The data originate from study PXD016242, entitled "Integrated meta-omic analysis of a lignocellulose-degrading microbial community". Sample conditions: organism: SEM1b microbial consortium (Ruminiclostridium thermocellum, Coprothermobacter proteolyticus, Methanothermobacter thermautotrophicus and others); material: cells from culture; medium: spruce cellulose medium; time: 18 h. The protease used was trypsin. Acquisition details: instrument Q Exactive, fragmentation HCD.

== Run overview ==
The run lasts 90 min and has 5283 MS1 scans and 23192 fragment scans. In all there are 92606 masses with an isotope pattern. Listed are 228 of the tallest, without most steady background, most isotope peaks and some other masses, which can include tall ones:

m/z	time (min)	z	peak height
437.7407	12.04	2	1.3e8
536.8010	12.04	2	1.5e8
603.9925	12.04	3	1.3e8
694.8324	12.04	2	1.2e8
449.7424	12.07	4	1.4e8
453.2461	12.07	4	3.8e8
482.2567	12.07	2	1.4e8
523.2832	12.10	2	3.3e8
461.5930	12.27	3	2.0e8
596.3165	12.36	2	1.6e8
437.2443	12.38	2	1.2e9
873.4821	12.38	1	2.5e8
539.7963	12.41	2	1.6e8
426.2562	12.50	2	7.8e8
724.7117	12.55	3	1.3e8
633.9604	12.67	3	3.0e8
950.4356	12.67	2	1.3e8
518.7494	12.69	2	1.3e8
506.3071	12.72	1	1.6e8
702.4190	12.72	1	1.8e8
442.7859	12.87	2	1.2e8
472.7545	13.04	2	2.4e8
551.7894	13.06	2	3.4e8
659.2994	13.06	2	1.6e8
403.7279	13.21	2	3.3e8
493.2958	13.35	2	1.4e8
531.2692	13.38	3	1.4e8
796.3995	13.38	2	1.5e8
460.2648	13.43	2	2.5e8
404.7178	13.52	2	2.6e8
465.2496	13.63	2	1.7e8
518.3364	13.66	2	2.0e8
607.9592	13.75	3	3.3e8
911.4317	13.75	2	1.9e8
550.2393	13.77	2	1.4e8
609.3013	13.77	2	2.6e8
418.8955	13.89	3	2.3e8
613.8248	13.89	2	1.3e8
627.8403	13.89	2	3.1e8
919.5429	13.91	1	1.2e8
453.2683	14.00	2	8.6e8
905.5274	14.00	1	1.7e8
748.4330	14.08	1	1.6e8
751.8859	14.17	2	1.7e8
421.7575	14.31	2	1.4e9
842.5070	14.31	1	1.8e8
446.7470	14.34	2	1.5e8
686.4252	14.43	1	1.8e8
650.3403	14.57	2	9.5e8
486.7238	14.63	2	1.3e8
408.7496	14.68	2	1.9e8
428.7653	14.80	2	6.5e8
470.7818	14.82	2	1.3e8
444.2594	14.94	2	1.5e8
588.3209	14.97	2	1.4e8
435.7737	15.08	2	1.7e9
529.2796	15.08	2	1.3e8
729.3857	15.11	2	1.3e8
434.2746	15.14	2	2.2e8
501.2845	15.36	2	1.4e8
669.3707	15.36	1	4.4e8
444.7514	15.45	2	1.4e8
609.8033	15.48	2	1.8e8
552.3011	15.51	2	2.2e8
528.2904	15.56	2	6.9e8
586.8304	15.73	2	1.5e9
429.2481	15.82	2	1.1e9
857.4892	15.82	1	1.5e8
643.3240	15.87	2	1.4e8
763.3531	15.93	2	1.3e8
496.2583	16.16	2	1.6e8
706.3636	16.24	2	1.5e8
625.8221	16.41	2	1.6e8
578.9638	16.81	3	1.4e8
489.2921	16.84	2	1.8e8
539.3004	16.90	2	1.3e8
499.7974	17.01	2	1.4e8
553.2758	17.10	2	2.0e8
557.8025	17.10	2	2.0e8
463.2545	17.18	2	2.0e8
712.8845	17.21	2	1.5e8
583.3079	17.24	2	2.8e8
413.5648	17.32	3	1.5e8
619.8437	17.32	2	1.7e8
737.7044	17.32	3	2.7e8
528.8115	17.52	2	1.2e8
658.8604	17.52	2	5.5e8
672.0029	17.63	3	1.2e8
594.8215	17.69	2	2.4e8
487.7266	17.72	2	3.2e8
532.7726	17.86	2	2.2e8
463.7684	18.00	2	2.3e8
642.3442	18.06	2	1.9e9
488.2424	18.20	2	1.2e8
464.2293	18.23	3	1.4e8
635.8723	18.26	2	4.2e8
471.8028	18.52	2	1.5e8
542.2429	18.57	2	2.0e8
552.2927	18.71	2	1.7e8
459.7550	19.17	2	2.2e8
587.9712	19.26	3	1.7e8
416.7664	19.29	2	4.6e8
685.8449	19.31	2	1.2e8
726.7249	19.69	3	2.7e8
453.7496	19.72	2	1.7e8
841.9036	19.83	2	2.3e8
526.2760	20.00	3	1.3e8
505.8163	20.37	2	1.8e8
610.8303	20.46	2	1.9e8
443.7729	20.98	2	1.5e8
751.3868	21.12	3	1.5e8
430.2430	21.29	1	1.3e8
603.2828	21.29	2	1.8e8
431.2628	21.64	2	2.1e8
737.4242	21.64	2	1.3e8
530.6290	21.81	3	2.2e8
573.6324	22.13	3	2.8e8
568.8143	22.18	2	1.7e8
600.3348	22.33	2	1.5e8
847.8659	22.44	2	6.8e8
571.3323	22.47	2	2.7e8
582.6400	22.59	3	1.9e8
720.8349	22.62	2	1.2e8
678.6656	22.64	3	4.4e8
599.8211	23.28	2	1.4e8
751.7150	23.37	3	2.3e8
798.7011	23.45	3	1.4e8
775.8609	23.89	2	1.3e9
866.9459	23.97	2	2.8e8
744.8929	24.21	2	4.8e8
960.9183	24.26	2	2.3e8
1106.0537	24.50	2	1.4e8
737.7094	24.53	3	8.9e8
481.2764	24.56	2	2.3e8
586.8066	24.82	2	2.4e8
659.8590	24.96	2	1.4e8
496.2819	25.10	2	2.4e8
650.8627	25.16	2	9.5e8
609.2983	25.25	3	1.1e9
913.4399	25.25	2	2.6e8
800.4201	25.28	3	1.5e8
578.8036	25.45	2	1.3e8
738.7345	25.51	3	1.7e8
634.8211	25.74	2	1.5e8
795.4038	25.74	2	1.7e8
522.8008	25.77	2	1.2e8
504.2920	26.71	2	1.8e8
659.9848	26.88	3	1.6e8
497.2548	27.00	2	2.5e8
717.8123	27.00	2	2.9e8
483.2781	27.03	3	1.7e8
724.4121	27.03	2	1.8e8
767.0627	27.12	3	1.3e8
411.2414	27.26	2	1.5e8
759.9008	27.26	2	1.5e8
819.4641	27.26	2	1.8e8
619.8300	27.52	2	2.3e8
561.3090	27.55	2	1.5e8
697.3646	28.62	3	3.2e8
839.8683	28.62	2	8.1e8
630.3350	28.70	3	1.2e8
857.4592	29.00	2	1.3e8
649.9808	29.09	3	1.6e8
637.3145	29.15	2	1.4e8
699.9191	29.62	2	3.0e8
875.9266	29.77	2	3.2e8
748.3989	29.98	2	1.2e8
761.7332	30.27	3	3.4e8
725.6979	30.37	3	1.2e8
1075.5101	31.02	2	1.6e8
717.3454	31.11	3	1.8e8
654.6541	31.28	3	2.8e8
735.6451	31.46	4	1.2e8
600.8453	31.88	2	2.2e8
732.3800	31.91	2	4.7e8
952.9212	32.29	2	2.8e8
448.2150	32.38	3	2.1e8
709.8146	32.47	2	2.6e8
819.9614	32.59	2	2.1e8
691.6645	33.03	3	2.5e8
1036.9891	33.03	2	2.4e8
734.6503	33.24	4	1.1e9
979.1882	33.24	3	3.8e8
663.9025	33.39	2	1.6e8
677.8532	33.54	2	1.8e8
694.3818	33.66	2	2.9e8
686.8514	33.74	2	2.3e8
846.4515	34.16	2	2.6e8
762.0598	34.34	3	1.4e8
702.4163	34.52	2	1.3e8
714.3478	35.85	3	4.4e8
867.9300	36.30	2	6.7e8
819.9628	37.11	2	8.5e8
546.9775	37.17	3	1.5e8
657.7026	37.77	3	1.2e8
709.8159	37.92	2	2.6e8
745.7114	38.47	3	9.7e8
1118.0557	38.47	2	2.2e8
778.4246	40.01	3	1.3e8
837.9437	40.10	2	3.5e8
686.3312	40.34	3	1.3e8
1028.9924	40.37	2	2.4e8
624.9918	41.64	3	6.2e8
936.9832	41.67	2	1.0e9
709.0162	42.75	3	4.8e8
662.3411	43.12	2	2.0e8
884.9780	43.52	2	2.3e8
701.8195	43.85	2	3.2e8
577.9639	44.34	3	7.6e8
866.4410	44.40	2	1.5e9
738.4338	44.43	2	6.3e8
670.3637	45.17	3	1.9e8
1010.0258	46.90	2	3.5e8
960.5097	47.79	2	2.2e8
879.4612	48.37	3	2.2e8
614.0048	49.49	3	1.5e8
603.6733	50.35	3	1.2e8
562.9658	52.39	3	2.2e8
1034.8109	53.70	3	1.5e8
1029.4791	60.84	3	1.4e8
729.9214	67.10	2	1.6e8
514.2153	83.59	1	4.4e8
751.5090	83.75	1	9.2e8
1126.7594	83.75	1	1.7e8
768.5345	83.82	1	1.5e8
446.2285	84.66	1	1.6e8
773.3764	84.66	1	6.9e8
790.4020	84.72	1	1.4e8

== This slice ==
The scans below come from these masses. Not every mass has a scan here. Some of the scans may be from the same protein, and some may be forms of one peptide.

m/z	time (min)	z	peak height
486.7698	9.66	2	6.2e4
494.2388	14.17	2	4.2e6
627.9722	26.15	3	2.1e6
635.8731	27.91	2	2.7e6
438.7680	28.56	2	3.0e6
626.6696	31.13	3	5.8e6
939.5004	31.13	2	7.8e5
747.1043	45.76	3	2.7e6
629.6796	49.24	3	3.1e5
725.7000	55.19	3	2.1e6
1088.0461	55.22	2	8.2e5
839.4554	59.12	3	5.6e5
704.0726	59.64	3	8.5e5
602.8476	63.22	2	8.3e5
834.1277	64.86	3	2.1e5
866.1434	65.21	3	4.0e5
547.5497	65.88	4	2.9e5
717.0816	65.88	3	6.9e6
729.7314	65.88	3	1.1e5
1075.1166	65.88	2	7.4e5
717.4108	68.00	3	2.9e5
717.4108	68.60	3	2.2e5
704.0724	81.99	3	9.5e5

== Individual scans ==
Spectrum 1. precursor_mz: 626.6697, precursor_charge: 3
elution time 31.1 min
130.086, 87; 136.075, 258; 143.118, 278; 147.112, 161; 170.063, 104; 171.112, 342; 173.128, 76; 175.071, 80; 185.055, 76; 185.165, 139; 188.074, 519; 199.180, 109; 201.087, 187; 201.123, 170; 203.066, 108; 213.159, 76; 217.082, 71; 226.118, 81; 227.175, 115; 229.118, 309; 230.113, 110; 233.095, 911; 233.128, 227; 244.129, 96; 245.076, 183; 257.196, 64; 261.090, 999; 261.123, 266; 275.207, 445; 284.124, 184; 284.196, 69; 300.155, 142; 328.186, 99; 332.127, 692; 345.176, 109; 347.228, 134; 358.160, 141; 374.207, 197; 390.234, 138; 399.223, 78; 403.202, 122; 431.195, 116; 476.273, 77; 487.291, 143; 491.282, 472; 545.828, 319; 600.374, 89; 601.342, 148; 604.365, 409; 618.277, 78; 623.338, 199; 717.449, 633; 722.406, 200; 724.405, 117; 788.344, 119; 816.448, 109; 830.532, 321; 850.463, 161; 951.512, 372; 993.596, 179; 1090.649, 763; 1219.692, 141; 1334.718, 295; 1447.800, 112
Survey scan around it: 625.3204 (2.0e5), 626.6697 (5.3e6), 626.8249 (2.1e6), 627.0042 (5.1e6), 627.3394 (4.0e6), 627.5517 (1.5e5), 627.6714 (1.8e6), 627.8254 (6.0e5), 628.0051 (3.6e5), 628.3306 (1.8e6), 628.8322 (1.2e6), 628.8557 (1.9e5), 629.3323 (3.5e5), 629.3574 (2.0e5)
Explained peaks: 147.11 -> y1 +K; 275.21 -> y2 +K; 390.23 -> y3 +D; 491.28 -> y4 +T; 604.37 -> y5 +I; 717.45 -> y6 +L; 830.53 -> y7 +I; 993.60 -> y8 +Y; 1090.65 -> y9 +P; 545.83 -> y9^2+; 1219.69 -> y10 +E; 1334.72 -> y11 +D; 1447.80 -> y12 +L; 724.41 -> y12^2+; 261.09 -> b2 +ME; 332.13 -> b3 +A; 431.20 -> b4 +V; 788.34 -> b7 +LDE; 130.09 -> y1-17; 257.20 -> y2-18; 601.34 -> y10-18^2+; 233.10 -> a2; 403.20 -> a4; 143.12 -> internal-AV-28; 171.11 -> internal-AV; 185.17 -> internal-VL-28; 199.18 -> internal-IL-28; 201.09 -> internal-EA; 201.12 -> internal-LD-28; 213.16 -> internal-VL; 217.08 -> internal-TD; 227.18 -> internal-IL; 229.12 -> internal-LD; 233.13 -> internal-PY-28; 244.13 -> internal-DK; 245.08 -> internal-DE; 261.12 -> internal-PY; 284.20 -> internal-AVL; 300.16 -> internal-EAV; 328.19 -> internal-VLD; 345.18 -> internal-TDK; 358.16 -> internal-LDE; 374.21 -> internal-PYI; 399.22 -> internal-AVLD; 487.29 -> internal-PYIL; 600.37 -> internal-PYILI; 136.08 -> immonium Y
Peptide: MEAVLDEPYILITDKK
Confidence: 95%
Not ruled out: MEAVLEDPYILITDKK (prob. 5%)
Likely interfering peptide: DSVTQVFESIK, 2+, precursor 626.82. Ions: 203.07 -> b2; 347.23 -> y3; 476.27 -> y4; 623.34 -> y5; 722.41 -> y6; 850.46 -> y7; 951.51 -> y8

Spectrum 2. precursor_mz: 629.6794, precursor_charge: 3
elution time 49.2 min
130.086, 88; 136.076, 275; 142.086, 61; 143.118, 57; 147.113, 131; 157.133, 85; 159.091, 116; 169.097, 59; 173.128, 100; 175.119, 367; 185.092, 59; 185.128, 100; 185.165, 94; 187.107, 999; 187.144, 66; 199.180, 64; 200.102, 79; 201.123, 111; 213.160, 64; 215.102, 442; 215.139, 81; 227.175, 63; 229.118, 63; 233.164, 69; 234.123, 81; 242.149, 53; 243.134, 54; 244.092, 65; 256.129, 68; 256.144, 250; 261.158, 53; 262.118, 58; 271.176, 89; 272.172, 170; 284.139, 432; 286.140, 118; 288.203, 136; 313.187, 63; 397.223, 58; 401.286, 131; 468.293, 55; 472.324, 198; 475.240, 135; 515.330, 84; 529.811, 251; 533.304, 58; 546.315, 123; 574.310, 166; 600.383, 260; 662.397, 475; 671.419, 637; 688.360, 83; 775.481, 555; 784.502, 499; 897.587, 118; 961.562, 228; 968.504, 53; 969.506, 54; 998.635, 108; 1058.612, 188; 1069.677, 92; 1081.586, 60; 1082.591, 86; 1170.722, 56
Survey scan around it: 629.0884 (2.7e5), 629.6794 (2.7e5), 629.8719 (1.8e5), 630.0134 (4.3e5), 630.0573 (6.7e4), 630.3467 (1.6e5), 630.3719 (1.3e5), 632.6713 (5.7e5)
Explained peaks: 175.12 -> y1 +R; 288.20 -> y2 +I; 401.29 -> y3 +I; 472.32 -> y4 +A; 600.38 -> y5 +Q; 671.42 -> y6 +A; 784.50 -> y7 +L; 897.59 -> y8 +L; 998.64 -> y9 +T; 1069.68 -> y10 +A; 1170.72 -> y11 +T; 215.10 -> b2 +DV; 286.14 -> b3 +A; 271.18 -> y2-17; 187.11 -> a2; 157.13 -> internal-LA-28; 185.13 -> internal-LA; 187.14 -> internal-TL-28; 199.18 -> internal-LL-28; 200.10 -> internal-AQ; 215.14 -> internal-TL; 227.18 -> internal-LL; 244.09 -> internal-AGD; 313.19 -> internal-LAQ
Peptide: DVAGDGTTTATLLAQAIIR
Confidence: 99%
Not ruled out: none

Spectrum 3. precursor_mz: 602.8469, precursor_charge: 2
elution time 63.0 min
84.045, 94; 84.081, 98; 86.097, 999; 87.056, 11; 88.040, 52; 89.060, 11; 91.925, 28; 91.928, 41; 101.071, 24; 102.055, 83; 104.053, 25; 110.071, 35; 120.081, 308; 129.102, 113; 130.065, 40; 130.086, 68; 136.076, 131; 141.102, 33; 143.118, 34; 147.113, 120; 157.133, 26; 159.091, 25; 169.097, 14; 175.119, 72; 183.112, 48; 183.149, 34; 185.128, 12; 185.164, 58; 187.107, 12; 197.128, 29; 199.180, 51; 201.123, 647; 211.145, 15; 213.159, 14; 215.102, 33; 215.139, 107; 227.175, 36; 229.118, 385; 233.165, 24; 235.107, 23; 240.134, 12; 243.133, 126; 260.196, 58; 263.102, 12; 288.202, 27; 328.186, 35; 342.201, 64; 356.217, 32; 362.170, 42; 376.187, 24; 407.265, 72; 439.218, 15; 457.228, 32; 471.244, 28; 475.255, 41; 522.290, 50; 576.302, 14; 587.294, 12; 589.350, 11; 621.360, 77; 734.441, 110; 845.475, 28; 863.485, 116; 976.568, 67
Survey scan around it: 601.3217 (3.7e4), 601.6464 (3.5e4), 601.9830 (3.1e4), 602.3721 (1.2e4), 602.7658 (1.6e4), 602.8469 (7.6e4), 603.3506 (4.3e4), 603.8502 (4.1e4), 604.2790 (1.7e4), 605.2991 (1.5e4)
Explained peaks: 147.11 -> y1 +K; 260.20 -> y2 +L; 407.27 -> y3 +F; 522.29 -> y4 +D; 621.36 -> y5 +V; 734.44 -> y6 +I; 863.49 -> y7 +E; 976.57 -> y8 +L; 229.12 -> b2 +DL; 342.20 -> b3 +L; 471.24 -> b4 +E; 129.10 -> y1-18; 130.09 -> y1-17; 845.48 -> y7-18; 88.04 -> a1; 201.12 -> a2; 185.16 -> internal-IV-28; 187.11 -> internal-VD-28; 199.18 -> internal-LL-28; 213.16 -> internal-IV; 215.10 -> internal-VD; 215.14 -> internal-LE-28; 227.18 -> internal-LL; 235.11 -> internal-DF-28; 243.13 -> internal-LE; 263.10 -> internal-DF; 328.19 -> internal-IVD; 356.22 -> internal-LLE; 362.17 -> internal-VDF; 376.19 -> internal-DFL; 457.23 -> internal-EIVD; 475.26 -> internal-IVDF; 84.05 -> immonium E-18; 84.08 -> immonium K-17; 86.10 -> immonium L/I; 102.06 -> immonium E; 120.08 -> immonium F
Peptide: DLLEIVDFLK
Confidence: 99%
Not ruled out: none

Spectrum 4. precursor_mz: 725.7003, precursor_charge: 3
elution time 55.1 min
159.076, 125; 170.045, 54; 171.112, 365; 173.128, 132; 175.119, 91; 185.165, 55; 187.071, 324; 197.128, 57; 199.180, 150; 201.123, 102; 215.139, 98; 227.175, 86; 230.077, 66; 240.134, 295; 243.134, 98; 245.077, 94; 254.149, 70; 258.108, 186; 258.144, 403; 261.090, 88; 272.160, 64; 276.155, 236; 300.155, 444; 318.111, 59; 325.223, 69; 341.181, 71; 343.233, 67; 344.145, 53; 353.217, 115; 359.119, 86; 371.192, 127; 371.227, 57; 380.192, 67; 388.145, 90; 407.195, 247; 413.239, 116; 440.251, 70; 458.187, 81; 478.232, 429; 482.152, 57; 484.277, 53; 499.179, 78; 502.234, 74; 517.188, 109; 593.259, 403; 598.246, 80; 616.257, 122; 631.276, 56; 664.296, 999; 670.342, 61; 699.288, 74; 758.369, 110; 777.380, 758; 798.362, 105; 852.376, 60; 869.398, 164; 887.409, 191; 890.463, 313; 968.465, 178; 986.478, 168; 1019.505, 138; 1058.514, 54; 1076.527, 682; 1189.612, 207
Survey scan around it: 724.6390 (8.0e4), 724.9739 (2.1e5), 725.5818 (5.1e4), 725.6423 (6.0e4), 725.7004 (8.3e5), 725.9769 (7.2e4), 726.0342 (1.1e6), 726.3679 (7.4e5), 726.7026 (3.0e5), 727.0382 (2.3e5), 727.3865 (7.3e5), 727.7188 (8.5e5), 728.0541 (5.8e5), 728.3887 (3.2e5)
Explained peaks: 276.16 -> y2 +EK; 407.20 -> y3 +M; 478.23 -> y4 +A; 593.26 -> y5 +D; 664.30 -> y6 +A; 777.38 -> y7 +I; 890.46 -> y8 +L; 1019.51 -> y9 +E; 1076.53 -> y10 +G; 1189.61 -> y11 +I; 171.11 -> b2 +VA; 258.14 -> b3 +S; 371.23 -> b4 +I; 758.37 -> b8; 887.41 -> b9 +E; 986.48 -> b10 +V; 380.19 -> y7-18^2+; 1058.51 -> y10-18; 240.13 -> b3-18; 353.22 -> b4-18; 440.25 -> b5-18; 869.40 -> b9-18; 968.47 -> b10-18; 343.23 -> a4; 159.08 -> internal-AS; 173.13 -> internal-SI-28; 187.07 -> internal-GE; 199.18 -> internal-LI-28; 201.12 -> internal-SI; 215.14 -> internal-EL-28; 227.18 -> internal-LI; 230.08 -> internal-ND; 243.13 -> internal-EL; 245.08 -> internal-DE; 254.15 -> internal-ASI-18; 258.11 -> internal-ADA; 261.09 -> internal-ME; 272.16 -> internal-ASI; 300.16 -> internal-IGE; 318.11 -> internal-DAM; 344.15 -> internal-DEV; 359.12 -> internal-NDE; 371.19 -> internal-IADA; 388.15 -> internal-SAND; 413.24 -> internal-IGEL; 458.19 -> internal-NDEV
Peptide: VASISANDEVIGELIADAMEK
Confidence: 99%
Not ruled out: none

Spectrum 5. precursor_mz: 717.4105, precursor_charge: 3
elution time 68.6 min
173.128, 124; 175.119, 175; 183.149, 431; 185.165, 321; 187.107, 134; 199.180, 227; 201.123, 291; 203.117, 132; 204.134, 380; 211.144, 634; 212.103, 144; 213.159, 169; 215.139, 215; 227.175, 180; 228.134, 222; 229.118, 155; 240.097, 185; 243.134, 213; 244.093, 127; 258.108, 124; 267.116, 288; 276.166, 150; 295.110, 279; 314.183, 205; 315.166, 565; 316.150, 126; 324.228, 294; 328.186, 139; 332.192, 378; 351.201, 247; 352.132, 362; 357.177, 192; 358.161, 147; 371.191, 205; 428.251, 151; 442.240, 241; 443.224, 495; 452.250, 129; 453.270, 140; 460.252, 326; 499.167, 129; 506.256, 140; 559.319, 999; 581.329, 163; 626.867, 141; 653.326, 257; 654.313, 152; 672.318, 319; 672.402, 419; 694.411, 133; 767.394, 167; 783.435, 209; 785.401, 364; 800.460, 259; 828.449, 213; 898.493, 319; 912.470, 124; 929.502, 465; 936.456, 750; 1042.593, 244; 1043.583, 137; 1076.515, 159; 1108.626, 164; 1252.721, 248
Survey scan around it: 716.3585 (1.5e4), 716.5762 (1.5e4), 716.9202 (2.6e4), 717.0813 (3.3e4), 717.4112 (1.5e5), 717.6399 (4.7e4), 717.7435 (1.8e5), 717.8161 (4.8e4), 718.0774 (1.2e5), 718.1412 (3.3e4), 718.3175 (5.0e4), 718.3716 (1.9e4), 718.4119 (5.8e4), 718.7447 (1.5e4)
Explained peaks: 204.13 -> y2 +GK; 332.19 -> y3 +Q; 460.25 -> y4 +Q; 559.32 -> y5 +V; 672.40 -> y6 +I; 800.46 -> y7 +Q; 929.50 -> y8 +E; 1042.59 -> y9 +L; 1252.72 -> y11 +PL; 626.87 -> y11^2+; 201.12 -> b2 +IS; 315.17 -> b3 +N; 428.25 -> b4 +I; 672.32 -> b6 +Q[Deamidated]D; 785.40 -> b7 +I; 898.49 -> b8 +L; 1108.63 -> b10 +PL; 187.11 -> y2-17; 314.18 -> y3-18; 442.24 -> y4-18; 443.22 -> y4-17; 783.44 -> y7-17; 912.47 -> y8-17; 654.31 -> b6-18; 767.39 -> b7-18; 173.13 -> a2; 183.15 -> internal-LP-28; 185.17 -> internal-IV-28; 199.18 -> internal-IL-28; 211.14 -> internal-LP; 213.16 -> internal-IV; 215.14 -> internal-IQ[Deamidated]-28; 227.18 -> internal-IL; 228.13 -> internal-NI; 229.12 -> internal-DI; 240.10 -> internal-EQ-18; 243.13 -> internal-IQ[Deamidated]; 258.11 -> internal-EQ; 324.23 -> internal-ILP; 357.18 -> internal-NIQ[Deamidated]; 358.16 -> internal-IQ[Deamidated]D; 371.19 -> internal-LEQ; 453.27 -> internal-PLLE; 581.33 -> internal-PLLEQ; 694.41 -> internal-PLLEQI
Peptide: ISNIQ[Deamidated]DILPLLEQIVQQGK
Confidence: 70%
Not ruled out: ISN[Deamidated]IQDILPLLEQIVQQGK (prob. 25%)

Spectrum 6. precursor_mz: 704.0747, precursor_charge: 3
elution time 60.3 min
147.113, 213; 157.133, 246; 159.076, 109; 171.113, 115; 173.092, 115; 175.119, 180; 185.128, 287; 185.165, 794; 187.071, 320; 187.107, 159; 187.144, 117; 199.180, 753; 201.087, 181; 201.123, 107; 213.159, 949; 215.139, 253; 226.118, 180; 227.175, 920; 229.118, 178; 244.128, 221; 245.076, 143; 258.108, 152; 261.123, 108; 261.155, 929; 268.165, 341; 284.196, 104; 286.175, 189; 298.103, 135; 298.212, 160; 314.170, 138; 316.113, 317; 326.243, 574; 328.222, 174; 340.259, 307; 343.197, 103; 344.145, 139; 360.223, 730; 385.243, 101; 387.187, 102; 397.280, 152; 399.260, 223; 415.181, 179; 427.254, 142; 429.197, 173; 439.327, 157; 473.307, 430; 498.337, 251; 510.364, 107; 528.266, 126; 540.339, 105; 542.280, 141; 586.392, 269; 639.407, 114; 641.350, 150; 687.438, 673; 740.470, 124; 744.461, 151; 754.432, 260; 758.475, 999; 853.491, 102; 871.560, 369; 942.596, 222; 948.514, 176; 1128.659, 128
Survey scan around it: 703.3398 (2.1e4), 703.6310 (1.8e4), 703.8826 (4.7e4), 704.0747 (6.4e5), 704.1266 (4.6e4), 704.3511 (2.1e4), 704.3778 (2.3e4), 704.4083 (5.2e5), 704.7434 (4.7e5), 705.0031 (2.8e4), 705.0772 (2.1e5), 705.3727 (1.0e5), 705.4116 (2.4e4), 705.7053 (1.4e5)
Explained peaks: 147.11 -> y1 +K; 261.16 -> y2 +N; 360.22 -> y3 +V; 473.31 -> y4 +L; 586.39 -> y5 +L; 687.44 -> y6 +T; 758.48 -> y7 +A; 871.56 -> y8 +L; 942.60 -> y9 +A; 1128.66 -> y11 +GE; 213.16 -> b2 +LV; 326.24 -> b3 +I; 439.33 -> b4 +I; 510.36 -> b5 +A; 639.41 -> b6 +E; 754.43 -> b7 +D; 244.13 -> y2-17; 343.20 -> y3-17; 740.47 -> y7-18; 185.17 -> a2; 157.13 -> internal-IA-28; 159.08 -> internal-EG-28; 173.09 -> internal-AT; 185.13 -> internal-IA; 187.07 -> internal-EG; 187.14 -> internal-TL-28; 199.18 -> internal-II-28; 201.09 -> internal-AE; 201.12 -> internal-VE-28; 215.14 -> internal-TL; 227.18 -> internal-II; 229.12 -> internal-VE; 245.08 -> internal-ED; 258.11 -> internal-GEA; 268.17 -> internal-LAT-18; 286.18 -> internal-LAT; 298.10 -> internal-AED-18; 298.21 -> internal-IIA; 314.17 -> internal-IAE; 316.11 -> internal-AED; 328.22 -> internal-TLL; 344.15 -> internal-EDV; 397.28 -> internal-VIIA; 399.26 -> internal-LATL; 415.18 -> internal-AEDV; 427.25 -> internal-IIAE; 429.20 -> internal-IAED
Peptide: LVIIAEDVEGEALATLLVNK
Confidence: 99%
Not ruled out: none

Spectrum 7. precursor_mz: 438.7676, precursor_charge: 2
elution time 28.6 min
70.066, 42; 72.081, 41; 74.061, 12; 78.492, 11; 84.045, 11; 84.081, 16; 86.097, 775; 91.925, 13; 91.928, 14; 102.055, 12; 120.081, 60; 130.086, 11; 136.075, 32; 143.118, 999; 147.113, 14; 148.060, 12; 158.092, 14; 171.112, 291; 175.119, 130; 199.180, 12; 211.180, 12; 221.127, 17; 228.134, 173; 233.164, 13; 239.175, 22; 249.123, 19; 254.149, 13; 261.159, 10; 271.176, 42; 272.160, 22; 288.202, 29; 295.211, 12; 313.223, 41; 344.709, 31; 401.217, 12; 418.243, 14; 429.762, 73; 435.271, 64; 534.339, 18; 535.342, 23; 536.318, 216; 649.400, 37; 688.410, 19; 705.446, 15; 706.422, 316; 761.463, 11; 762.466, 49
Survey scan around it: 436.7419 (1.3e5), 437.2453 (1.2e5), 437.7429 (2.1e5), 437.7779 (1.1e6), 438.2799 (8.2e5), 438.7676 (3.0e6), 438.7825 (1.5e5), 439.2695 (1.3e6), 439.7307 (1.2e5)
Explained peaks: 175.12 -> y1 +R; 288.20 -> y2 +L; 435.27 -> y3 +F; 536.32 -> y4 +T; 649.40 -> y5 +L; 706.42 -> y6 +G; 171.11 -> b2 +GL; 228.13 -> b3 +G; 158.09 -> y1-17; 271.18 -> y2-17; 418.24 -> y3-17; 688.41 -> y6-18; 344.71 -> y6-18^2+; 143.12 -> a2; 429.76 -> precursor-18^2+; 221.13 -> internal-TF-28; 233.16 -> internal-FL-28; 249.12 -> internal-TF; 254.15 -> internal-GLT-18; 261.16 -> internal-FL; 272.16 -> internal-GLT; 74.06 -> immonium T; 86.10 -> immonium L/I; 120.08 -> immonium F
Peptide: GLGLTFLR
Confidence: 99%
Not ruled out: none

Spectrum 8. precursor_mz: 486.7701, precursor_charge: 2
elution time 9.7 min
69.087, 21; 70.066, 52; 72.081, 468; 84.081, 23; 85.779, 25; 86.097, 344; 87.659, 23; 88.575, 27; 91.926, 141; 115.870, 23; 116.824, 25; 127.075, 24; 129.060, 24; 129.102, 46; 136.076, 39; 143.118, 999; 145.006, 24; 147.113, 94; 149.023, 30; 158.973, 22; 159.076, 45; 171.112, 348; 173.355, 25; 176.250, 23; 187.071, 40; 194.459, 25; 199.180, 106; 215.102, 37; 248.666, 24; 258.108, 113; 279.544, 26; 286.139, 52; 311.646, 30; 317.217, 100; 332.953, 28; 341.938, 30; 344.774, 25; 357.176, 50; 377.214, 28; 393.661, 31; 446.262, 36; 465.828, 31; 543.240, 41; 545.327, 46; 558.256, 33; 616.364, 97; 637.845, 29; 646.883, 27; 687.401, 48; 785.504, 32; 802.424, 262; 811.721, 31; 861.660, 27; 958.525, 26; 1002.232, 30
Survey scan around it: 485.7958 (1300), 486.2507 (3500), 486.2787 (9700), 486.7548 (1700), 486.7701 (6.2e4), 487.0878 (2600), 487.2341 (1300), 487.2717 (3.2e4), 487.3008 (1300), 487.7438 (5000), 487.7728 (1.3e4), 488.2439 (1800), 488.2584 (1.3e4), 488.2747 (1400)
Explained peaks: 147.11 -> y1 +K; 317.22 -> y3 +GI; 446.26 -> y4 +E; 545.33 -> y5 +V; 616.36 -> y6 +A; 687.40 -> y7 +A; 802.42 -> y8 +D; 171.11 -> b2 +AV; 286.14 -> b3 +D; 357.18 -> b4 +A; 129.10 -> y1-18; 143.12 -> a2; 159.08 -> internal-DA-28; 187.07 -> internal-DA; 215.10 -> internal-VD; 258.11 -> internal-DAA; 72.08 -> immonium V; 84.08 -> immonium K-17; 86.10 -> immonium L/I
Peptide: AVDAAVEGIK
Confidence: 99%
Not ruled out: none

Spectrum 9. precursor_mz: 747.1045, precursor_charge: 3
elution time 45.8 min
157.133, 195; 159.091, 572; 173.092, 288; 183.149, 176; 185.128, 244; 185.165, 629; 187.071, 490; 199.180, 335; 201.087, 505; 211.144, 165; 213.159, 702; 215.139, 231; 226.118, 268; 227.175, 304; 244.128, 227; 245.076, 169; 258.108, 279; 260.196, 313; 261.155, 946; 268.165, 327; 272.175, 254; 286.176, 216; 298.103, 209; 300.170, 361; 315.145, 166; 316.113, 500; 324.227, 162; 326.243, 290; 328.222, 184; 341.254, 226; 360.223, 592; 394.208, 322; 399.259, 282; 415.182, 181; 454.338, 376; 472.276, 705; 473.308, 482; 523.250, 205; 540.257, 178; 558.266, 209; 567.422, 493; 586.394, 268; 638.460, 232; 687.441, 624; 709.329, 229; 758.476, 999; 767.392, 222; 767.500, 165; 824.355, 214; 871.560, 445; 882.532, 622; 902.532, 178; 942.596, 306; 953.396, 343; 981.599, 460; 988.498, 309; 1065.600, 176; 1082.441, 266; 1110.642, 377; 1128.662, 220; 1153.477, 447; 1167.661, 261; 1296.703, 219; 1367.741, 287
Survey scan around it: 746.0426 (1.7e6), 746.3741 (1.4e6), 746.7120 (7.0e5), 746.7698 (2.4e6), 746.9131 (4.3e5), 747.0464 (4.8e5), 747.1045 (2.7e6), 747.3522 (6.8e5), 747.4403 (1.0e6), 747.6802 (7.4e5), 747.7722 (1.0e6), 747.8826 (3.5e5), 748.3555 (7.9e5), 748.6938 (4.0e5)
Explained peaks: 261.16 -> y2 +NK; 360.22 -> y3 +V; 473.31 -> y4 +L; 586.39 -> y5 +L; 687.44 -> y6 +T; 758.48 -> y7 +A; 871.56 -> y8 +L; 942.60 -> y9 +A; 1128.66 -> y11 +GE; 341.25 -> b3 +KLV; 454.34 -> b4 +I; 567.42 -> b5 +I; 638.46 -> b6 +A; 767.50 -> b7 +E; 882.53 -> b8 +D; 981.60 -> b9 +V; 1110.64 -> b10 +E; 1167.66 -> b11 +G; 1296.70 -> b12 +E; 1367.74 -> b13 +A; 244.13 -> y2-17; 324.23 -> b3-17; 157.13 -> internal-IA-28; 173.09 -> internal-AT; 185.13 -> internal-IA; 185.17 -> internal-LV-28; 187.07 -> internal-EG; 199.18 -> internal-II-28; 201.09 -> internal-AE; 213.16 -> internal-LV; 215.14 -> internal-TL; 227.18 -> internal-II; 245.08 -> internal-ED; 258.11 -> internal-GEA; 268.17 -> internal-LAT-18; 286.18 -> internal-LAT; 298.10 -> internal-AED-18; 316.11 -> internal-AED; 326.24 -> internal-LVI; 328.22 -> internal-TLL; 399.26 -> internal-LATL; 415.18 -> internal-AEDV
Peptide: KLVIIAEDVEGEALATLLVNK at M+1
Confidence: 99%
Not ruled out: none

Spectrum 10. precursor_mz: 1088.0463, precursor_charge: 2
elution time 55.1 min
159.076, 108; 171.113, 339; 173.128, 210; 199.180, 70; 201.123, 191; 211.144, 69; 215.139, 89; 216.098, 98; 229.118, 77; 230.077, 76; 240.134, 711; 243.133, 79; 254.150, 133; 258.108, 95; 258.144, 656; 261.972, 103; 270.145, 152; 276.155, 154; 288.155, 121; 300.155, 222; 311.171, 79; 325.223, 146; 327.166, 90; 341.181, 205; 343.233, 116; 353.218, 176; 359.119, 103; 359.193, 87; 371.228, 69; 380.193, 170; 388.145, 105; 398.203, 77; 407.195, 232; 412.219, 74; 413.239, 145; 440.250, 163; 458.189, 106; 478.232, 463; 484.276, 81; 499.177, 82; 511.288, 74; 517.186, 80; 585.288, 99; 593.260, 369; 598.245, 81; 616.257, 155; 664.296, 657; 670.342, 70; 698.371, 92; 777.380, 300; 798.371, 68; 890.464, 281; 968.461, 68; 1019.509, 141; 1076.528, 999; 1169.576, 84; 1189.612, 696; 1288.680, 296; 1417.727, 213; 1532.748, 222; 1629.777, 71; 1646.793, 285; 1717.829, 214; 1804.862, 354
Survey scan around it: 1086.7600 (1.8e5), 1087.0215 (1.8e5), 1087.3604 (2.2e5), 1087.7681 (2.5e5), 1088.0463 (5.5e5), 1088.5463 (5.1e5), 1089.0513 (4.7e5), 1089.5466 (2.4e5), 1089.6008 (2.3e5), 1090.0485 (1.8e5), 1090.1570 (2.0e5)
The same neutral mass as scan 4, at another charge and at about the same time. Shared peaks include scan 4's y4, y5, y6, y7, y8, y9, y10 and y11.
Explained peaks: 276.16 -> y2 +EK; 407.20 -> y3 +M; 478.23 -> y4 +A; 593.26 -> y5 +D; 664.30 -> y6 +A; 777.38 -> y7 +I; 890.46 -> y8 +L; 1019.51 -> y9 +E; 1076.53 -> y10 +G; 1189.61 -> y11 +I; 1288.68 -> y12 +V; 1417.73 -> y13 +E; 1532.75 -> y14 +D; 1646.79 -> y15 +N; 1717.83 -> y16 +A; 1804.86 -> y17 +S; 171.11 -> b2 +VA; 258.14 -> b3 +S; 371.23 -> b4 +I; 1629.78 -> y15-17; 240.13 -> b3-18; 353.22 -> b4-18; 440.25 -> b5-18; 511.29 -> b6-18; 968.46 -> b10-18; 343.23 -> a4; 159.08 -> internal-AS; 173.13 -> internal-SI-28; 201.12 -> internal-SI; 215.14 -> internal-EL-28; 229.12 -> internal-EV; 230.08 -> internal-ND; 243.13 -> internal-EL; 258.11 -> internal-ADA; 270.15 -> internal-SIS-18; 288.16 -> internal-SIS; 300.16 -> internal-IGE; 359.12 -> internal-NDE; 359.19 -> internal-ASIS; 388.15 -> internal-SAND; 413.24 -> internal-IGEL; 458.19 -> internal-NDEV
Peptide: VASISANDEVIGELIADAMEK
Confidence: 99%
Not ruled out: none

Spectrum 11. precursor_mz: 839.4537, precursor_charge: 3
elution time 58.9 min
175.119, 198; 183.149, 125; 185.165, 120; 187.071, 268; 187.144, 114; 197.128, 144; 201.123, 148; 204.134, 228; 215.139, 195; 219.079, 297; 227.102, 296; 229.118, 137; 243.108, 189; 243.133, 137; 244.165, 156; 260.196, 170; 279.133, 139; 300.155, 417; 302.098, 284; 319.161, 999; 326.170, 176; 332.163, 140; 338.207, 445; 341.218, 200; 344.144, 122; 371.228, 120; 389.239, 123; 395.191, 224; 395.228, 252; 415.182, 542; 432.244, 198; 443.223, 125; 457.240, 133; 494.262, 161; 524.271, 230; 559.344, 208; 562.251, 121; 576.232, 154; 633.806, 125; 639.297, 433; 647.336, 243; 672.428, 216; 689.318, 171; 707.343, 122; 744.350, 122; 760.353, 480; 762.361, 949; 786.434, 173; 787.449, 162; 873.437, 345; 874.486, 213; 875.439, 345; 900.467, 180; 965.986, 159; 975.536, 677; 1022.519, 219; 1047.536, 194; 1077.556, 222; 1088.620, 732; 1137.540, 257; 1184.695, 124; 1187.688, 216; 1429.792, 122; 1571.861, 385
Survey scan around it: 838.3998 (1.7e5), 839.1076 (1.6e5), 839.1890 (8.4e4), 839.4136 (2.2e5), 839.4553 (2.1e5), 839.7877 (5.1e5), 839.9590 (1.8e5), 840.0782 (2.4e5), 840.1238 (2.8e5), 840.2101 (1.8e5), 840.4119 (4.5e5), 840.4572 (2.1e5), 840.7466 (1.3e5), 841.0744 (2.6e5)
Explained peaks: 260.20 -> y2 +LK; 389.24 -> y3 +E; 559.34 -> y5 +GL; 672.43 -> y6 +L; 787.45 -> y7 +D; 874.49 -> y8 +S; 975.54 -> y9 +T; 1088.62 -> y10 +I; 1187.69 -> y11 +V; 1429.79 -> y14 +GGQ; 219.08 -> b2 +AM[Oxidation]; 332.16 -> b3 +L; 576.23 -> b5 +ED; 689.32 -> b6 +I; 760.35 -> b7 +A; 873.44 -> b8 +I; 371.23 -> y3-18; 243.11 -> internal-GGQ; 300.16 -> internal-DIA; 341.22 -> internal-QVI
Peptide: AM[Oxidation]LEDIAILTGGQVITSDLGLELK
Confidence: 99%
Not ruled out: none

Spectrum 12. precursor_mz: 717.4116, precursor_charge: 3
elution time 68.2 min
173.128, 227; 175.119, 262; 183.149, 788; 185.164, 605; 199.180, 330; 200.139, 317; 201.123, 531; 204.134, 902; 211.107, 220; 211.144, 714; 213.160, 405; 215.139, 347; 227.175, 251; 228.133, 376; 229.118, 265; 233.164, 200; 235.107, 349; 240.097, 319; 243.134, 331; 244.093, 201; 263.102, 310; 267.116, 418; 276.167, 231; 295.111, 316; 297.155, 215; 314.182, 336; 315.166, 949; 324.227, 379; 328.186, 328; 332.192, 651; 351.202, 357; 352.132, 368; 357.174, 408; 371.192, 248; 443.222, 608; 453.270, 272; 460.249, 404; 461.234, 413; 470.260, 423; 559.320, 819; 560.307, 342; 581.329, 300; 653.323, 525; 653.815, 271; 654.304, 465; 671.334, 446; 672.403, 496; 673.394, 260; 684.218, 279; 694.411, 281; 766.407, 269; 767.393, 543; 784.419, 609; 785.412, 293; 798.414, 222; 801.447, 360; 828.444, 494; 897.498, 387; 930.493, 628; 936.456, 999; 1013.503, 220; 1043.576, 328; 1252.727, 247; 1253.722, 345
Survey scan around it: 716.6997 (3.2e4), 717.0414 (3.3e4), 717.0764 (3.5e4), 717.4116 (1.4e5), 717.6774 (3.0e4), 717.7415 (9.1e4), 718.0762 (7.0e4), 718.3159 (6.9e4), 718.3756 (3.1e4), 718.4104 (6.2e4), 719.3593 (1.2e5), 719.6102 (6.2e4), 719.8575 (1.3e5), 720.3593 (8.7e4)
Explained peaks: 204.13 -> y2 +GK; 332.19 -> y3 +Q; 460.25 -> y4 +Q; 559.32 -> y5 +V; 672.40 -> y6 +I; 801.45 -> y7 +Q[Deamidated]; 930.49 -> y8 +E; 1043.58 -> y9 +L; 201.12 -> b2 +IS; 315.17 -> b3 +N; 671.33 -> b6 +IQD; 784.42 -> b7 +I; 897.50 -> b8 +L; 314.18 -> y3-18; 443.22 -> y4-17; 297.16 -> b3-18; 653.32 -> b6-18; 654.30 -> b6-17; 766.41 -> b7-18; 767.39 -> b7-17; 173.13 -> a2; 183.15 -> internal-LP-28; 185.16 -> internal-IV-28; 199.18 -> internal-IL-28; 200.14 -> internal-NI-28; 211.14 -> internal-LP; 213.16 -> internal-IV; 215.14 -> internal-LE-28; 227.18 -> internal-IL; 228.13 -> internal-NI; 229.12 -> internal-DI; 243.13 -> internal-LE; 244.09 -> internal-QD; 324.23 -> internal-ILP; 357.17 -> internal-IQD; 453.27 -> internal-PLLE; 470.26 -> internal-IQDI
Peptide: ISNIQDILPLLEQ[Deamidated]IVQQGK
Confidence: 95%
Not ruled out: none

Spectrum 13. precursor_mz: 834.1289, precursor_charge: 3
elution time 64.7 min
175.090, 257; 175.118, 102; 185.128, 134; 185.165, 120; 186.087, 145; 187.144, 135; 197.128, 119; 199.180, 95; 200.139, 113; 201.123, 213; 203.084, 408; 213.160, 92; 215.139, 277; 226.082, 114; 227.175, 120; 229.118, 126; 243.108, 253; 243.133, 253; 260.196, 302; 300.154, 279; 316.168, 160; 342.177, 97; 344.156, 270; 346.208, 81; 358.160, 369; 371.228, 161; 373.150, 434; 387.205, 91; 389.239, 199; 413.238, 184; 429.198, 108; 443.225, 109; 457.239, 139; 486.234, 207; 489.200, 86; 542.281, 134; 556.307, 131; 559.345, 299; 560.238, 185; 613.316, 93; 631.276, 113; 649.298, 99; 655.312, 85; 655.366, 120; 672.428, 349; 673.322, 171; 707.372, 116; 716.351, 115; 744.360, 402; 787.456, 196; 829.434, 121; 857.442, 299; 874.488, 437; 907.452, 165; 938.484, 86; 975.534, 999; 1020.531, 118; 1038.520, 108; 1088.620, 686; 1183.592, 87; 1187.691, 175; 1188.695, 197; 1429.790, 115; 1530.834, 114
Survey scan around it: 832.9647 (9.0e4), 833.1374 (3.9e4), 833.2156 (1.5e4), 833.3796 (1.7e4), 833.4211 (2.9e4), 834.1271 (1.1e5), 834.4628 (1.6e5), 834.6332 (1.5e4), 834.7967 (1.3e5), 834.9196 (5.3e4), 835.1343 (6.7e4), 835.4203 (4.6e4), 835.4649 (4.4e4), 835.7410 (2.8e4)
Compared with scan 11, the neutral mass is about 15.97 Da lighter. Shared peaks include scan 11's y5, y6, y7, y8, y9, y10, y11 and y14.
Explained peaks: 260.20 -> y2 +LK; 389.24 -> y3 +E; 559.35 -> y5 +GL; 672.43 -> y6 +L; 787.46 -> y7 +D; 874.49 -> y8 +S; 975.53 -> y9 +T; 1088.62 -> y10 +I; 1187.69 -> y11 +V; 1429.79 -> y14 +GGQ; 1530.83 -> y15 +T; 203.08 -> b2 +AM; 316.17 -> b3 +L; 560.24 -> b5 +ED; 673.32 -> b6 +I; 744.36 -> b7 +A; 857.44 -> b8 +I; 371.23 -> y3-18; 655.31 -> b6-18; 175.09 -> a2; 185.13 -> internal-IA; 185.17 -> internal-VI-28; 186.09 -> internal-GQ; 187.14 -> internal-LT-28; 197.13 -> internal-LT-18; 199.18 -> internal-IL-28; 201.12 -> internal-DI-28; 213.16 -> internal-VI; 215.14 -> internal-LT; 227.18 -> internal-IL; 229.12 -> internal-DI; 243.11 -> internal-GGQ; 243.13 -> internal-LE; 300.15 -> internal-DIA; 342.18 -> internal-GGQV; 344.16 -> internal-TGGQ; 358.16 -> internal-LED; 413.24 -> internal-DIAI; 429.20 -> internal-EDIA; 489.20 -> internal-MLED; 1188.70 -> y11 iso1
Peptide: AMLEDIAILTGGQVITSDLGLELK
Confidence: 90%
Not ruled out: none

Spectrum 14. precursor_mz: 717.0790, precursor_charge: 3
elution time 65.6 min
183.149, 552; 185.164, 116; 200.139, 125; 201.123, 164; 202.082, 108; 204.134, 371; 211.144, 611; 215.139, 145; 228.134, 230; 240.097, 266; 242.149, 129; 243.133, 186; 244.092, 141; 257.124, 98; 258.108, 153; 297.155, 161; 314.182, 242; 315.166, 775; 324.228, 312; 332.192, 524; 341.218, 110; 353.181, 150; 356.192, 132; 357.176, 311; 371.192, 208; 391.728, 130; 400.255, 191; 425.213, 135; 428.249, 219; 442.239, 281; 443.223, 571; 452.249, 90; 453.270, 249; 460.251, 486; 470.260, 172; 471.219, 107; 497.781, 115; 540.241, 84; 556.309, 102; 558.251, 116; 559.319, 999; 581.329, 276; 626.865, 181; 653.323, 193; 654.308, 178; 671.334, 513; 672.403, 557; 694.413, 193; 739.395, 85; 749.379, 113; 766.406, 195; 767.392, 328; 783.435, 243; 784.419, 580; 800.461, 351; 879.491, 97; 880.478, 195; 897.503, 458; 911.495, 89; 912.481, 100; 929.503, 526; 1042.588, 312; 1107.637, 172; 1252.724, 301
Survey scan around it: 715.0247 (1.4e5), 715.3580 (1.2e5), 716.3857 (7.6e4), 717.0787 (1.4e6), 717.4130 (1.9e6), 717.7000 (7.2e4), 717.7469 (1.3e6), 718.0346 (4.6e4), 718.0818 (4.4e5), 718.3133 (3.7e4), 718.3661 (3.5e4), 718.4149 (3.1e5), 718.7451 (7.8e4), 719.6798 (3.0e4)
Against scan 12, the neutral mass is about 1.00 Da lighter. Recurring here: scan 12's b6, b7, b8, y2, y3, y4, y5 and y6. Moved by the same mass: that scan's y7 to 800.46, y8 to 929.50, y9 to 1042.59.
Explained peaks: 204.13 -> y2 +GK; 332.19 -> y3 +Q; 460.25 -> y4 +Q; 559.32 -> y5 +V; 672.40 -> y6 +I; 800.46 -> y7 +Q; 929.50 -> y8 +E; 1042.59 -> y9 +L; 1252.72 -> y11 +PL; 626.87 -> y11^2+; 201.12 -> b2 +IS; 315.17 -> b3 +N; 428.25 -> b4 +I; 556.31 -> b5 +Q; 671.33 -> b6 +D; 784.42 -> b7 +I; 897.50 -> b8 +L; 1107.64 -> b10 +PL; 314.18 -> y3-18; 442.24 -> y4-18; 443.22 -> y4-17; 783.44 -> y7-17; 911.50 -> y8-18; 912.48 -> y8-17; 297.16 -> b3-18; 653.32 -> b6-18; 654.31 -> b6-17; 766.41 -> b7-18; 767.39 -> b7-17; 879.49 -> b8-18; 880.48 -> b8-17; 400.26 -> a4; 183.15 -> internal-LP-28; 200.14 -> internal-NI-28; 202.08 -> internal-SN; 211.14 -> internal-LP; 215.14 -> internal-LE-28; 228.13 -> internal-NI; 240.10 -> internal-EQ-18; 242.15 -> internal-IQ; 243.13 -> internal-LE; 244.09 -> internal-QD; 257.12 -> internal-QQ; 258.11 -> internal-EQ; 324.23 -> internal-ILP; 341.22 -> internal-QIV; 353.18 -> internal-LEQ-18; 356.19 -> internal-NIQ; 357.18 -> internal-IQD; 371.19 -> internal-LEQ; 453.27 -> internal-PLLE; 470.26 -> internal-IQDI; 471.22 -> internal-NIQD; 581.33 -> internal-PLLEQ; 694.41 -> internal-PLLEQI
Peptide: ISNIQDILPLLEQIVQQGK
Confidence: 99%
Not ruled out: none

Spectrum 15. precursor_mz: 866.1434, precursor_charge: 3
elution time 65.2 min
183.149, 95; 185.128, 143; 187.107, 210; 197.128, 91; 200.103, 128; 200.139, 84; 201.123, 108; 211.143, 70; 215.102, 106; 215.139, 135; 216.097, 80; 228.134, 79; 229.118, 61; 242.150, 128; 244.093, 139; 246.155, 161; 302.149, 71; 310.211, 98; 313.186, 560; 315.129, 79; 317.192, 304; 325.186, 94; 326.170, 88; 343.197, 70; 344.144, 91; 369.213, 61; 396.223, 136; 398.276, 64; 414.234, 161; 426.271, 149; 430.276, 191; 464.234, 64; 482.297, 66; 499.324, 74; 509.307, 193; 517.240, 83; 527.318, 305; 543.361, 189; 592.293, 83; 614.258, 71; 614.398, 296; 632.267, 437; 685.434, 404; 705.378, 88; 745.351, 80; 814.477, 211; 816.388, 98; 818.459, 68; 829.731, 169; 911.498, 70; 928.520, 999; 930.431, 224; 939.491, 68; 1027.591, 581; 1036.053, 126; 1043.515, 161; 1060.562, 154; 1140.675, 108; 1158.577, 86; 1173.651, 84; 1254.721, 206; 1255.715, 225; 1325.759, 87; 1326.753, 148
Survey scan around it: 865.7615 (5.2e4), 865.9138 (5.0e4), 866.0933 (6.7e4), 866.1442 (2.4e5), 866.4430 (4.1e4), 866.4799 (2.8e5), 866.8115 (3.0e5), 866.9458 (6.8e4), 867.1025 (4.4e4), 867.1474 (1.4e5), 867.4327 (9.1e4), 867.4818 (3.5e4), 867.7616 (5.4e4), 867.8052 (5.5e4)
Explained peaks: 246.16 -> y2 +AR; 317.19 -> y3 +A; 430.28 -> y4 +L; 543.36 -> y5 +L; 614.40 -> y6 +A; 685.43 -> y7 +A; 814.48 -> y8 +E; 928.52 -> y9 +N; 1027.59 -> y10 +V; 1140.68 -> y11 +L; 1254.72 -> y12 +N; 1325.76 -> y13 +A; 185.13 -> b2 +LA; 313.19 -> b3 +Q; 426.27 -> b4 +L; 527.32 -> b5 +T; 1158.58 -> b12; 911.50 -> y9-17; 509.31 -> b5-18; 398.28 -> a4; 499.32 -> a5; 197.13 -> internal-LT-18; 200.10 -> internal-AQ; 200.14 -> internal-NL-28; 201.12 -> internal-DL-28; 215.14 -> internal-LT; 216.10 -> internal-SGA; 228.13 -> internal-NL; 229.12 -> internal-DL; 242.15 -> internal-QL; 244.09 -> internal-NE; 302.15 -> internal-PGF; 315.13 -> internal-NEA; 325.19 -> internal-QLT-18; 343.20 -> internal-QLT; 369.21 -> internal-LTPG; 414.23 -> internal-AQLT; 517.24 -> internal-PGFSGA; 1255.72 -> y12 iso1
Peptide: LAQLTPGFSGADLANLVNEAALLAAR
Confidence: 99%
Not ruled out: none

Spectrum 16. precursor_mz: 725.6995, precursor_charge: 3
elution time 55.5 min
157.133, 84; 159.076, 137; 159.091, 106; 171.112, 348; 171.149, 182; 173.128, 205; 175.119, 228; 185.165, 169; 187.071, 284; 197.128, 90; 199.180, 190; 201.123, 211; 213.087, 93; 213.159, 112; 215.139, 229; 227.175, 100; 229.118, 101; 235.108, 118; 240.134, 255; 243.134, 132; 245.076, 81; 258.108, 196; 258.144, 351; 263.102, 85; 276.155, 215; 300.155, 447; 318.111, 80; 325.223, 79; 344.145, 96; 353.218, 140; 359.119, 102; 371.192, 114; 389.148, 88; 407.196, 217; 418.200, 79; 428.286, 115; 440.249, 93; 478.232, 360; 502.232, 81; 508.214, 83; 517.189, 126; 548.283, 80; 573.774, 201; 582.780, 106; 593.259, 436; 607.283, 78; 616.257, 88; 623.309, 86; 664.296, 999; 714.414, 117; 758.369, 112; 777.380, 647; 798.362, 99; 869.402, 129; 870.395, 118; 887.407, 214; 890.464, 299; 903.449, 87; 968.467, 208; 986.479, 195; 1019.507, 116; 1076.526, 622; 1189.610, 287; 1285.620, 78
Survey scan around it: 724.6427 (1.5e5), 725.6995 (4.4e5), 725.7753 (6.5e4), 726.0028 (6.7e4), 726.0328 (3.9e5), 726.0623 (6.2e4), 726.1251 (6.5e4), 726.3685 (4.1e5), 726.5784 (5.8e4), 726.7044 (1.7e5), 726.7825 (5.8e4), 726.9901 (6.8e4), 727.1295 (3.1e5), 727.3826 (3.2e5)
Same neutral mass as scan 10, in a different charge state and at about the same time. Recurring here: scan 10's y4, y5, y6, y7, y8, y9, y10 and y11.
Explained peaks: 276.16 -> y2 +EK; 407.20 -> y3 +M; 478.23 -> y4 +A; 593.26 -> y5 +D; 664.30 -> y6 +A; 777.38 -> y7 +I; 890.46 -> y8 +L; 1019.51 -> y9 +E; 1076.53 -> y10 +G; 1189.61 -> y11 +I; 171.11 -> b2 +VA; 258.14 -> b3 +S; 758.37 -> b8; 887.41 -> b9 +E; 986.48 -> b10 +V; 1285.62 -> b13 +IGE; 240.13 -> b3-18; 353.22 -> b4-18; 440.25 -> b5-18; 869.40 -> b9-18; 968.47 -> b10-18; 159.08 -> internal-AS; 173.13 -> internal-SI-28; 185.17 -> internal-VI-28; 187.07 -> internal-GE; 199.18 -> internal-LI-28; 201.12 -> internal-SI; 213.16 -> internal-VI; 215.14 -> internal-EL-28; 227.18 -> internal-LI; 229.12 -> internal-EV; 243.13 -> internal-EL; 245.08 -> internal-DE; 258.11 -> internal-ADA; 300.16 -> internal-IGE; 318.11 -> internal-DAM; 344.15 -> internal-DEV; 359.12 -> internal-NDE; 371.19 -> internal-IADA; 389.15 -> internal-ADAM
Peptide: VASISANDEVIGELIADAMEK
Confidence: 99%
Not ruled out: none

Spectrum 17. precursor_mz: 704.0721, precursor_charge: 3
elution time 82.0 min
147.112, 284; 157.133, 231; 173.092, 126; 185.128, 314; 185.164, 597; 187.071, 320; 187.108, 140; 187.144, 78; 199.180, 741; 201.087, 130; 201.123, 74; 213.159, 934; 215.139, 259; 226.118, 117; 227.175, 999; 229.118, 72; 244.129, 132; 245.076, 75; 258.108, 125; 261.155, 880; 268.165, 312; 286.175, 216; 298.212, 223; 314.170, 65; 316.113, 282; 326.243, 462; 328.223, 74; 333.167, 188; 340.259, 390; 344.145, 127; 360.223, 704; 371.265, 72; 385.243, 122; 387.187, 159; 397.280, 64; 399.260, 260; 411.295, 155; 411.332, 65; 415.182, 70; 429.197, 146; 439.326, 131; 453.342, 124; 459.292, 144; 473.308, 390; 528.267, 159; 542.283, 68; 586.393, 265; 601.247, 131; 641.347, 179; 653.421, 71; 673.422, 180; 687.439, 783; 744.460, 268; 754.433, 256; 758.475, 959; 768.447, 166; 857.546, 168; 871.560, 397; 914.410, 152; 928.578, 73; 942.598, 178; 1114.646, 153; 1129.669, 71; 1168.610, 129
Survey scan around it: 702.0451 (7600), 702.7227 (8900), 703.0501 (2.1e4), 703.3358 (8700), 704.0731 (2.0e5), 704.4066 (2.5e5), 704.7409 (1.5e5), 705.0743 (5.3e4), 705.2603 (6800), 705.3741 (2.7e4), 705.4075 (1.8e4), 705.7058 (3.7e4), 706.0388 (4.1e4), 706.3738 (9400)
Explained peaks: 147.11 -> y1 +K; 261.16 -> y2 +N; 360.22 -> y3 +V; 473.31 -> y4 +I; 586.39 -> y5 +L; 687.44 -> y6 +T; 758.48 -> y7 +A; 871.56 -> y8 +L; 942.60 -> y9 +A; 1114.65 -> y11 +GD; 227.18 -> b2 +LL; 340.26 -> b3 +I; 453.34 -> b4 +I; 653.42 -> b6 +AE; 768.45 -> b7 +D; 1168.61 -> b11; 244.13 -> y2-17; 199.18 -> a2; 157.13 -> internal-IA-28; 173.09 -> internal-AT; 185.13 -> internal-IA; 185.16 -> internal-IV-28; 187.07 -> internal-EG; 187.14 -> internal-TL-28; 201.09 -> internal-AE; 201.12 -> internal-VE-28; 213.16 -> internal-IV; 215.14 -> internal-TL; 229.12 -> internal-VE; 245.08 -> internal-ED; 268.17 -> internal-LAT-18; 286.18 -> internal-LAT; 298.21 -> internal-IIA; 314.17 -> internal-IAE; 316.11 -> internal-AED; 326.24 -> internal-LIV; 328.22 -> internal-TLI; 344.15 -> internal-EDV; 399.26 -> internal-LATL; 411.30 -> internal-LIIA; 415.18 -> internal-AEDV; 429.20 -> internal-IAED
Peptide: LLIIAEDVEGDALATLIVNK
Confidence: 90%
Not ruled out: none

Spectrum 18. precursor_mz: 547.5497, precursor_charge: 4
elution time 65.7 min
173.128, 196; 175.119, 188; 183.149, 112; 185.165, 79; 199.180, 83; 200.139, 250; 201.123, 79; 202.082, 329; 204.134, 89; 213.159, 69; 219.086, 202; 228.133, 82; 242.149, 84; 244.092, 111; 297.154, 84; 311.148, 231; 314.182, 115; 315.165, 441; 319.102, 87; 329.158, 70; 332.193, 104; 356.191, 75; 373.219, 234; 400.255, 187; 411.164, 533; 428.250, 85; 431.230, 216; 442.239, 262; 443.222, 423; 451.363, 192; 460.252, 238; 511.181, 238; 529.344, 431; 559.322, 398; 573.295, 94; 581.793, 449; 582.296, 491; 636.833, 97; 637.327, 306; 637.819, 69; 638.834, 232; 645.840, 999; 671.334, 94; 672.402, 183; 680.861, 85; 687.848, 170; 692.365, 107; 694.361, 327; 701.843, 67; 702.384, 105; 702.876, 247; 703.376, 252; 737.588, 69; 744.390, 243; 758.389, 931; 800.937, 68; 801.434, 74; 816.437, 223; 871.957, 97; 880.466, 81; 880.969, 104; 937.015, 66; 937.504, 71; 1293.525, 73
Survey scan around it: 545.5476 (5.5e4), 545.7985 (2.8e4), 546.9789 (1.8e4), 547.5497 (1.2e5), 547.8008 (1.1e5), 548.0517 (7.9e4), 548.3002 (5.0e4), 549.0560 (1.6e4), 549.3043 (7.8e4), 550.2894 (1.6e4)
Against scan 14, the neutral mass is about 37.95 Da heavier. Recurring here: that scan's b3, b4, b6, y2, y3, y4, y5 and y6. Moved by the same mass, divided by the ion's charge: that scan's y11^2+ to 645.84.
Explained peaks: 204.13 -> y2 +GK; 332.19 -> y3 +Q; 460.25 -> y4 +Q; 559.32 -> y5 +V; 672.40 -> y6 +I; 645.84 -> y11^2+; 702.38 -> y12^2+ +L; 816.44 -> y14^2+ +DI; 880.47 -> y15^2+ +Q; 937.02 -> y16^2+ +I; 201.12 -> b2 +IS; 315.17 -> b3 +N; 428.25 -> b4 +I; 671.33 -> b6 +QD; 314.18 -> y3-18; 442.24 -> y4-18; 443.22 -> y4-17; 636.83 -> y11-18^2+; 637.33 -> y11-17^2+; 871.96 -> y15-17^2+; 297.15 -> b3-18; 173.13 -> a2; 400.26 -> a4; 356.19 -> internal-NIQ; 880.97 -> y15^2+ iso1
Peptide: ISNIQDILPLLEQIVQQGK with a potassium ion in place of a proton (+37.956 Da) (unlocalised)
Confidence: 90%
Not ruled out: none

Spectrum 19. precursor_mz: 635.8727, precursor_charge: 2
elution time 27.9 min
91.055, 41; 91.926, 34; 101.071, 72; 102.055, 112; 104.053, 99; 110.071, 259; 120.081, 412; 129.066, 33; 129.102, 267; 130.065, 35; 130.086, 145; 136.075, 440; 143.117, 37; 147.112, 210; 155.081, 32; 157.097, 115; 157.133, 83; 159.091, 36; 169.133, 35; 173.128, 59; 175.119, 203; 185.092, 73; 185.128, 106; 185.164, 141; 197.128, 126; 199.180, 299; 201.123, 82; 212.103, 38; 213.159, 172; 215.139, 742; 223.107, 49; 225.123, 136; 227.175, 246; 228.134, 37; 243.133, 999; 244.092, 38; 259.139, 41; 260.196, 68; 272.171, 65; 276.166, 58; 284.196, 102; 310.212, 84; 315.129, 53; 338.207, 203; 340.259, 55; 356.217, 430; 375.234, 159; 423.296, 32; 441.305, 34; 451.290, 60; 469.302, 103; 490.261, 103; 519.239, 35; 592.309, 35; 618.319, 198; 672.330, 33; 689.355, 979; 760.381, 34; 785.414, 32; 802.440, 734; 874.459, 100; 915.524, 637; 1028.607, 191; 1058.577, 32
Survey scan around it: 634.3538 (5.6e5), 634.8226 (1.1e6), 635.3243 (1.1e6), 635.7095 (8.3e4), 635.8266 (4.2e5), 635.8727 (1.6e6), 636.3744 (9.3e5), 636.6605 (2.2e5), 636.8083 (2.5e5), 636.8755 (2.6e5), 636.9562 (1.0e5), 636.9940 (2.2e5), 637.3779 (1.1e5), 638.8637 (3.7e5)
Explained peaks: 175.12 -> y1 +R; 276.17 -> y2 +T; 375.23 -> y3 +V; 490.26 -> y4 +D; 618.32 -> y5 +Q; 689.36 -> y6 +A; 802.44 -> y7 +I; 915.52 -> y8 +L; 1028.61 -> y9 +I; 243.13 -> b2 +EL; 356.22 -> b3 +I; 469.30 -> b4 +L; 259.14 -> y2-17; 672.33 -> y6-17; 785.41 -> y7-17; 225.12 -> b2-18; 338.21 -> b3-18; 451.29 -> b4-18; 102.06 -> a1; 215.14 -> a2; 441.31 -> a4; 157.13 -> internal-IA-28; 173.13 -> internal-VT-28; 185.13 -> internal-IA; 199.18 -> internal-LI-28; 201.12 -> internal-VT; 227.18 -> internal-LI; 244.09 -> internal-QD; 315.13 -> internal-AQD; 340.26 -> internal-LIL; 101.07 -> immonium Q
Peptide: ELILIAQDVTR
Confidence: 99%
Not ruled out: none

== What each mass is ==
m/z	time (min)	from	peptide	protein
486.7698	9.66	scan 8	AVDAAVEGIK	groEL
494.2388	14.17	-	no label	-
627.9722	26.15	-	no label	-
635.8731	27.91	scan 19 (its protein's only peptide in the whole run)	ELILIAQDVTR	rimO (rests on one peptide)
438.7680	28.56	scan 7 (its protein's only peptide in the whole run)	GLGLTFLR	obg (rests on one peptide)
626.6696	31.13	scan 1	MEAVLDEPYILITDKK	groEL
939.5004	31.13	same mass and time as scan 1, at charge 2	MEAVLDEPYILITDKK	groEL
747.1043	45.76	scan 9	KLVIIAEDVEGEALATLLVNK at M+1	groEL
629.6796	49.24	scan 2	DVAGDGTTTATLLAQAIIR	groEL
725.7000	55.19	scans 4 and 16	VASISANDEVIGELIADAMEK	groEL
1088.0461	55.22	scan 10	VASISANDEVIGELIADAMEK	groEL
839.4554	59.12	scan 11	AM[Oxidation]LEDIAILTGGQVITSDLGLELK	groEL
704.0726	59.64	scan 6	LVIIAEDVEGEALATLLVNK	groEL
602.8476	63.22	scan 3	DLLEIVDFLK	ftsH
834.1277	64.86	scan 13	AMLEDIAILTGGQVITSDLGLELK	groEL
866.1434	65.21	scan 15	LAQLTPGFSGADLANLVNEAALLAAR	ftsH
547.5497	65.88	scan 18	ISNIQDILPLLEQIVQQGK + a potassium ion in place of a proton (+37.956 Da) (site open)	groEL
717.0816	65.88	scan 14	ISNIQDILPLLEQIVQQGK	groEL
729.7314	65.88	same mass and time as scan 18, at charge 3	ISNIQDILPLLEQIVQQGK, carrying a potassium ion in place of a proton (+37.956 Da) at an undetermined site	groEL
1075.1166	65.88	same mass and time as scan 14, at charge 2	ISNIQDILPLLEQIVQQGK	groEL
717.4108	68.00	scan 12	ISNIQDILPLLEQ[Deamidated]IVQQGK	groEL
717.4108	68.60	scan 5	ISNIQ[Deamidated]DILPLLEQIVQQGK (site uncertain)	groEL
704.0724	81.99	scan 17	LLIIAEDVEGDALATLIVNK	groL

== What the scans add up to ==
- Scans 1, 2, 4, 5, 6, 8, 9, 10, 11, 12, 13, 14, 16 and 18: 8 peptides of Chaperonin GroEL (groEL, P48212, Acetivibrio thermocellus). These scans cover residues 82-100, 122-131, 146-166, 209-264 and 285-308 of its 541 residues.
- Scans 3 and 15: 2 peptides of ATP-dependent zinc metalloprotease FtsH (ftsH, B5Y8Z9, Coprothermobacter proteolyticus). These scans cover residues 176-185 and 362-387 of its 605 residues.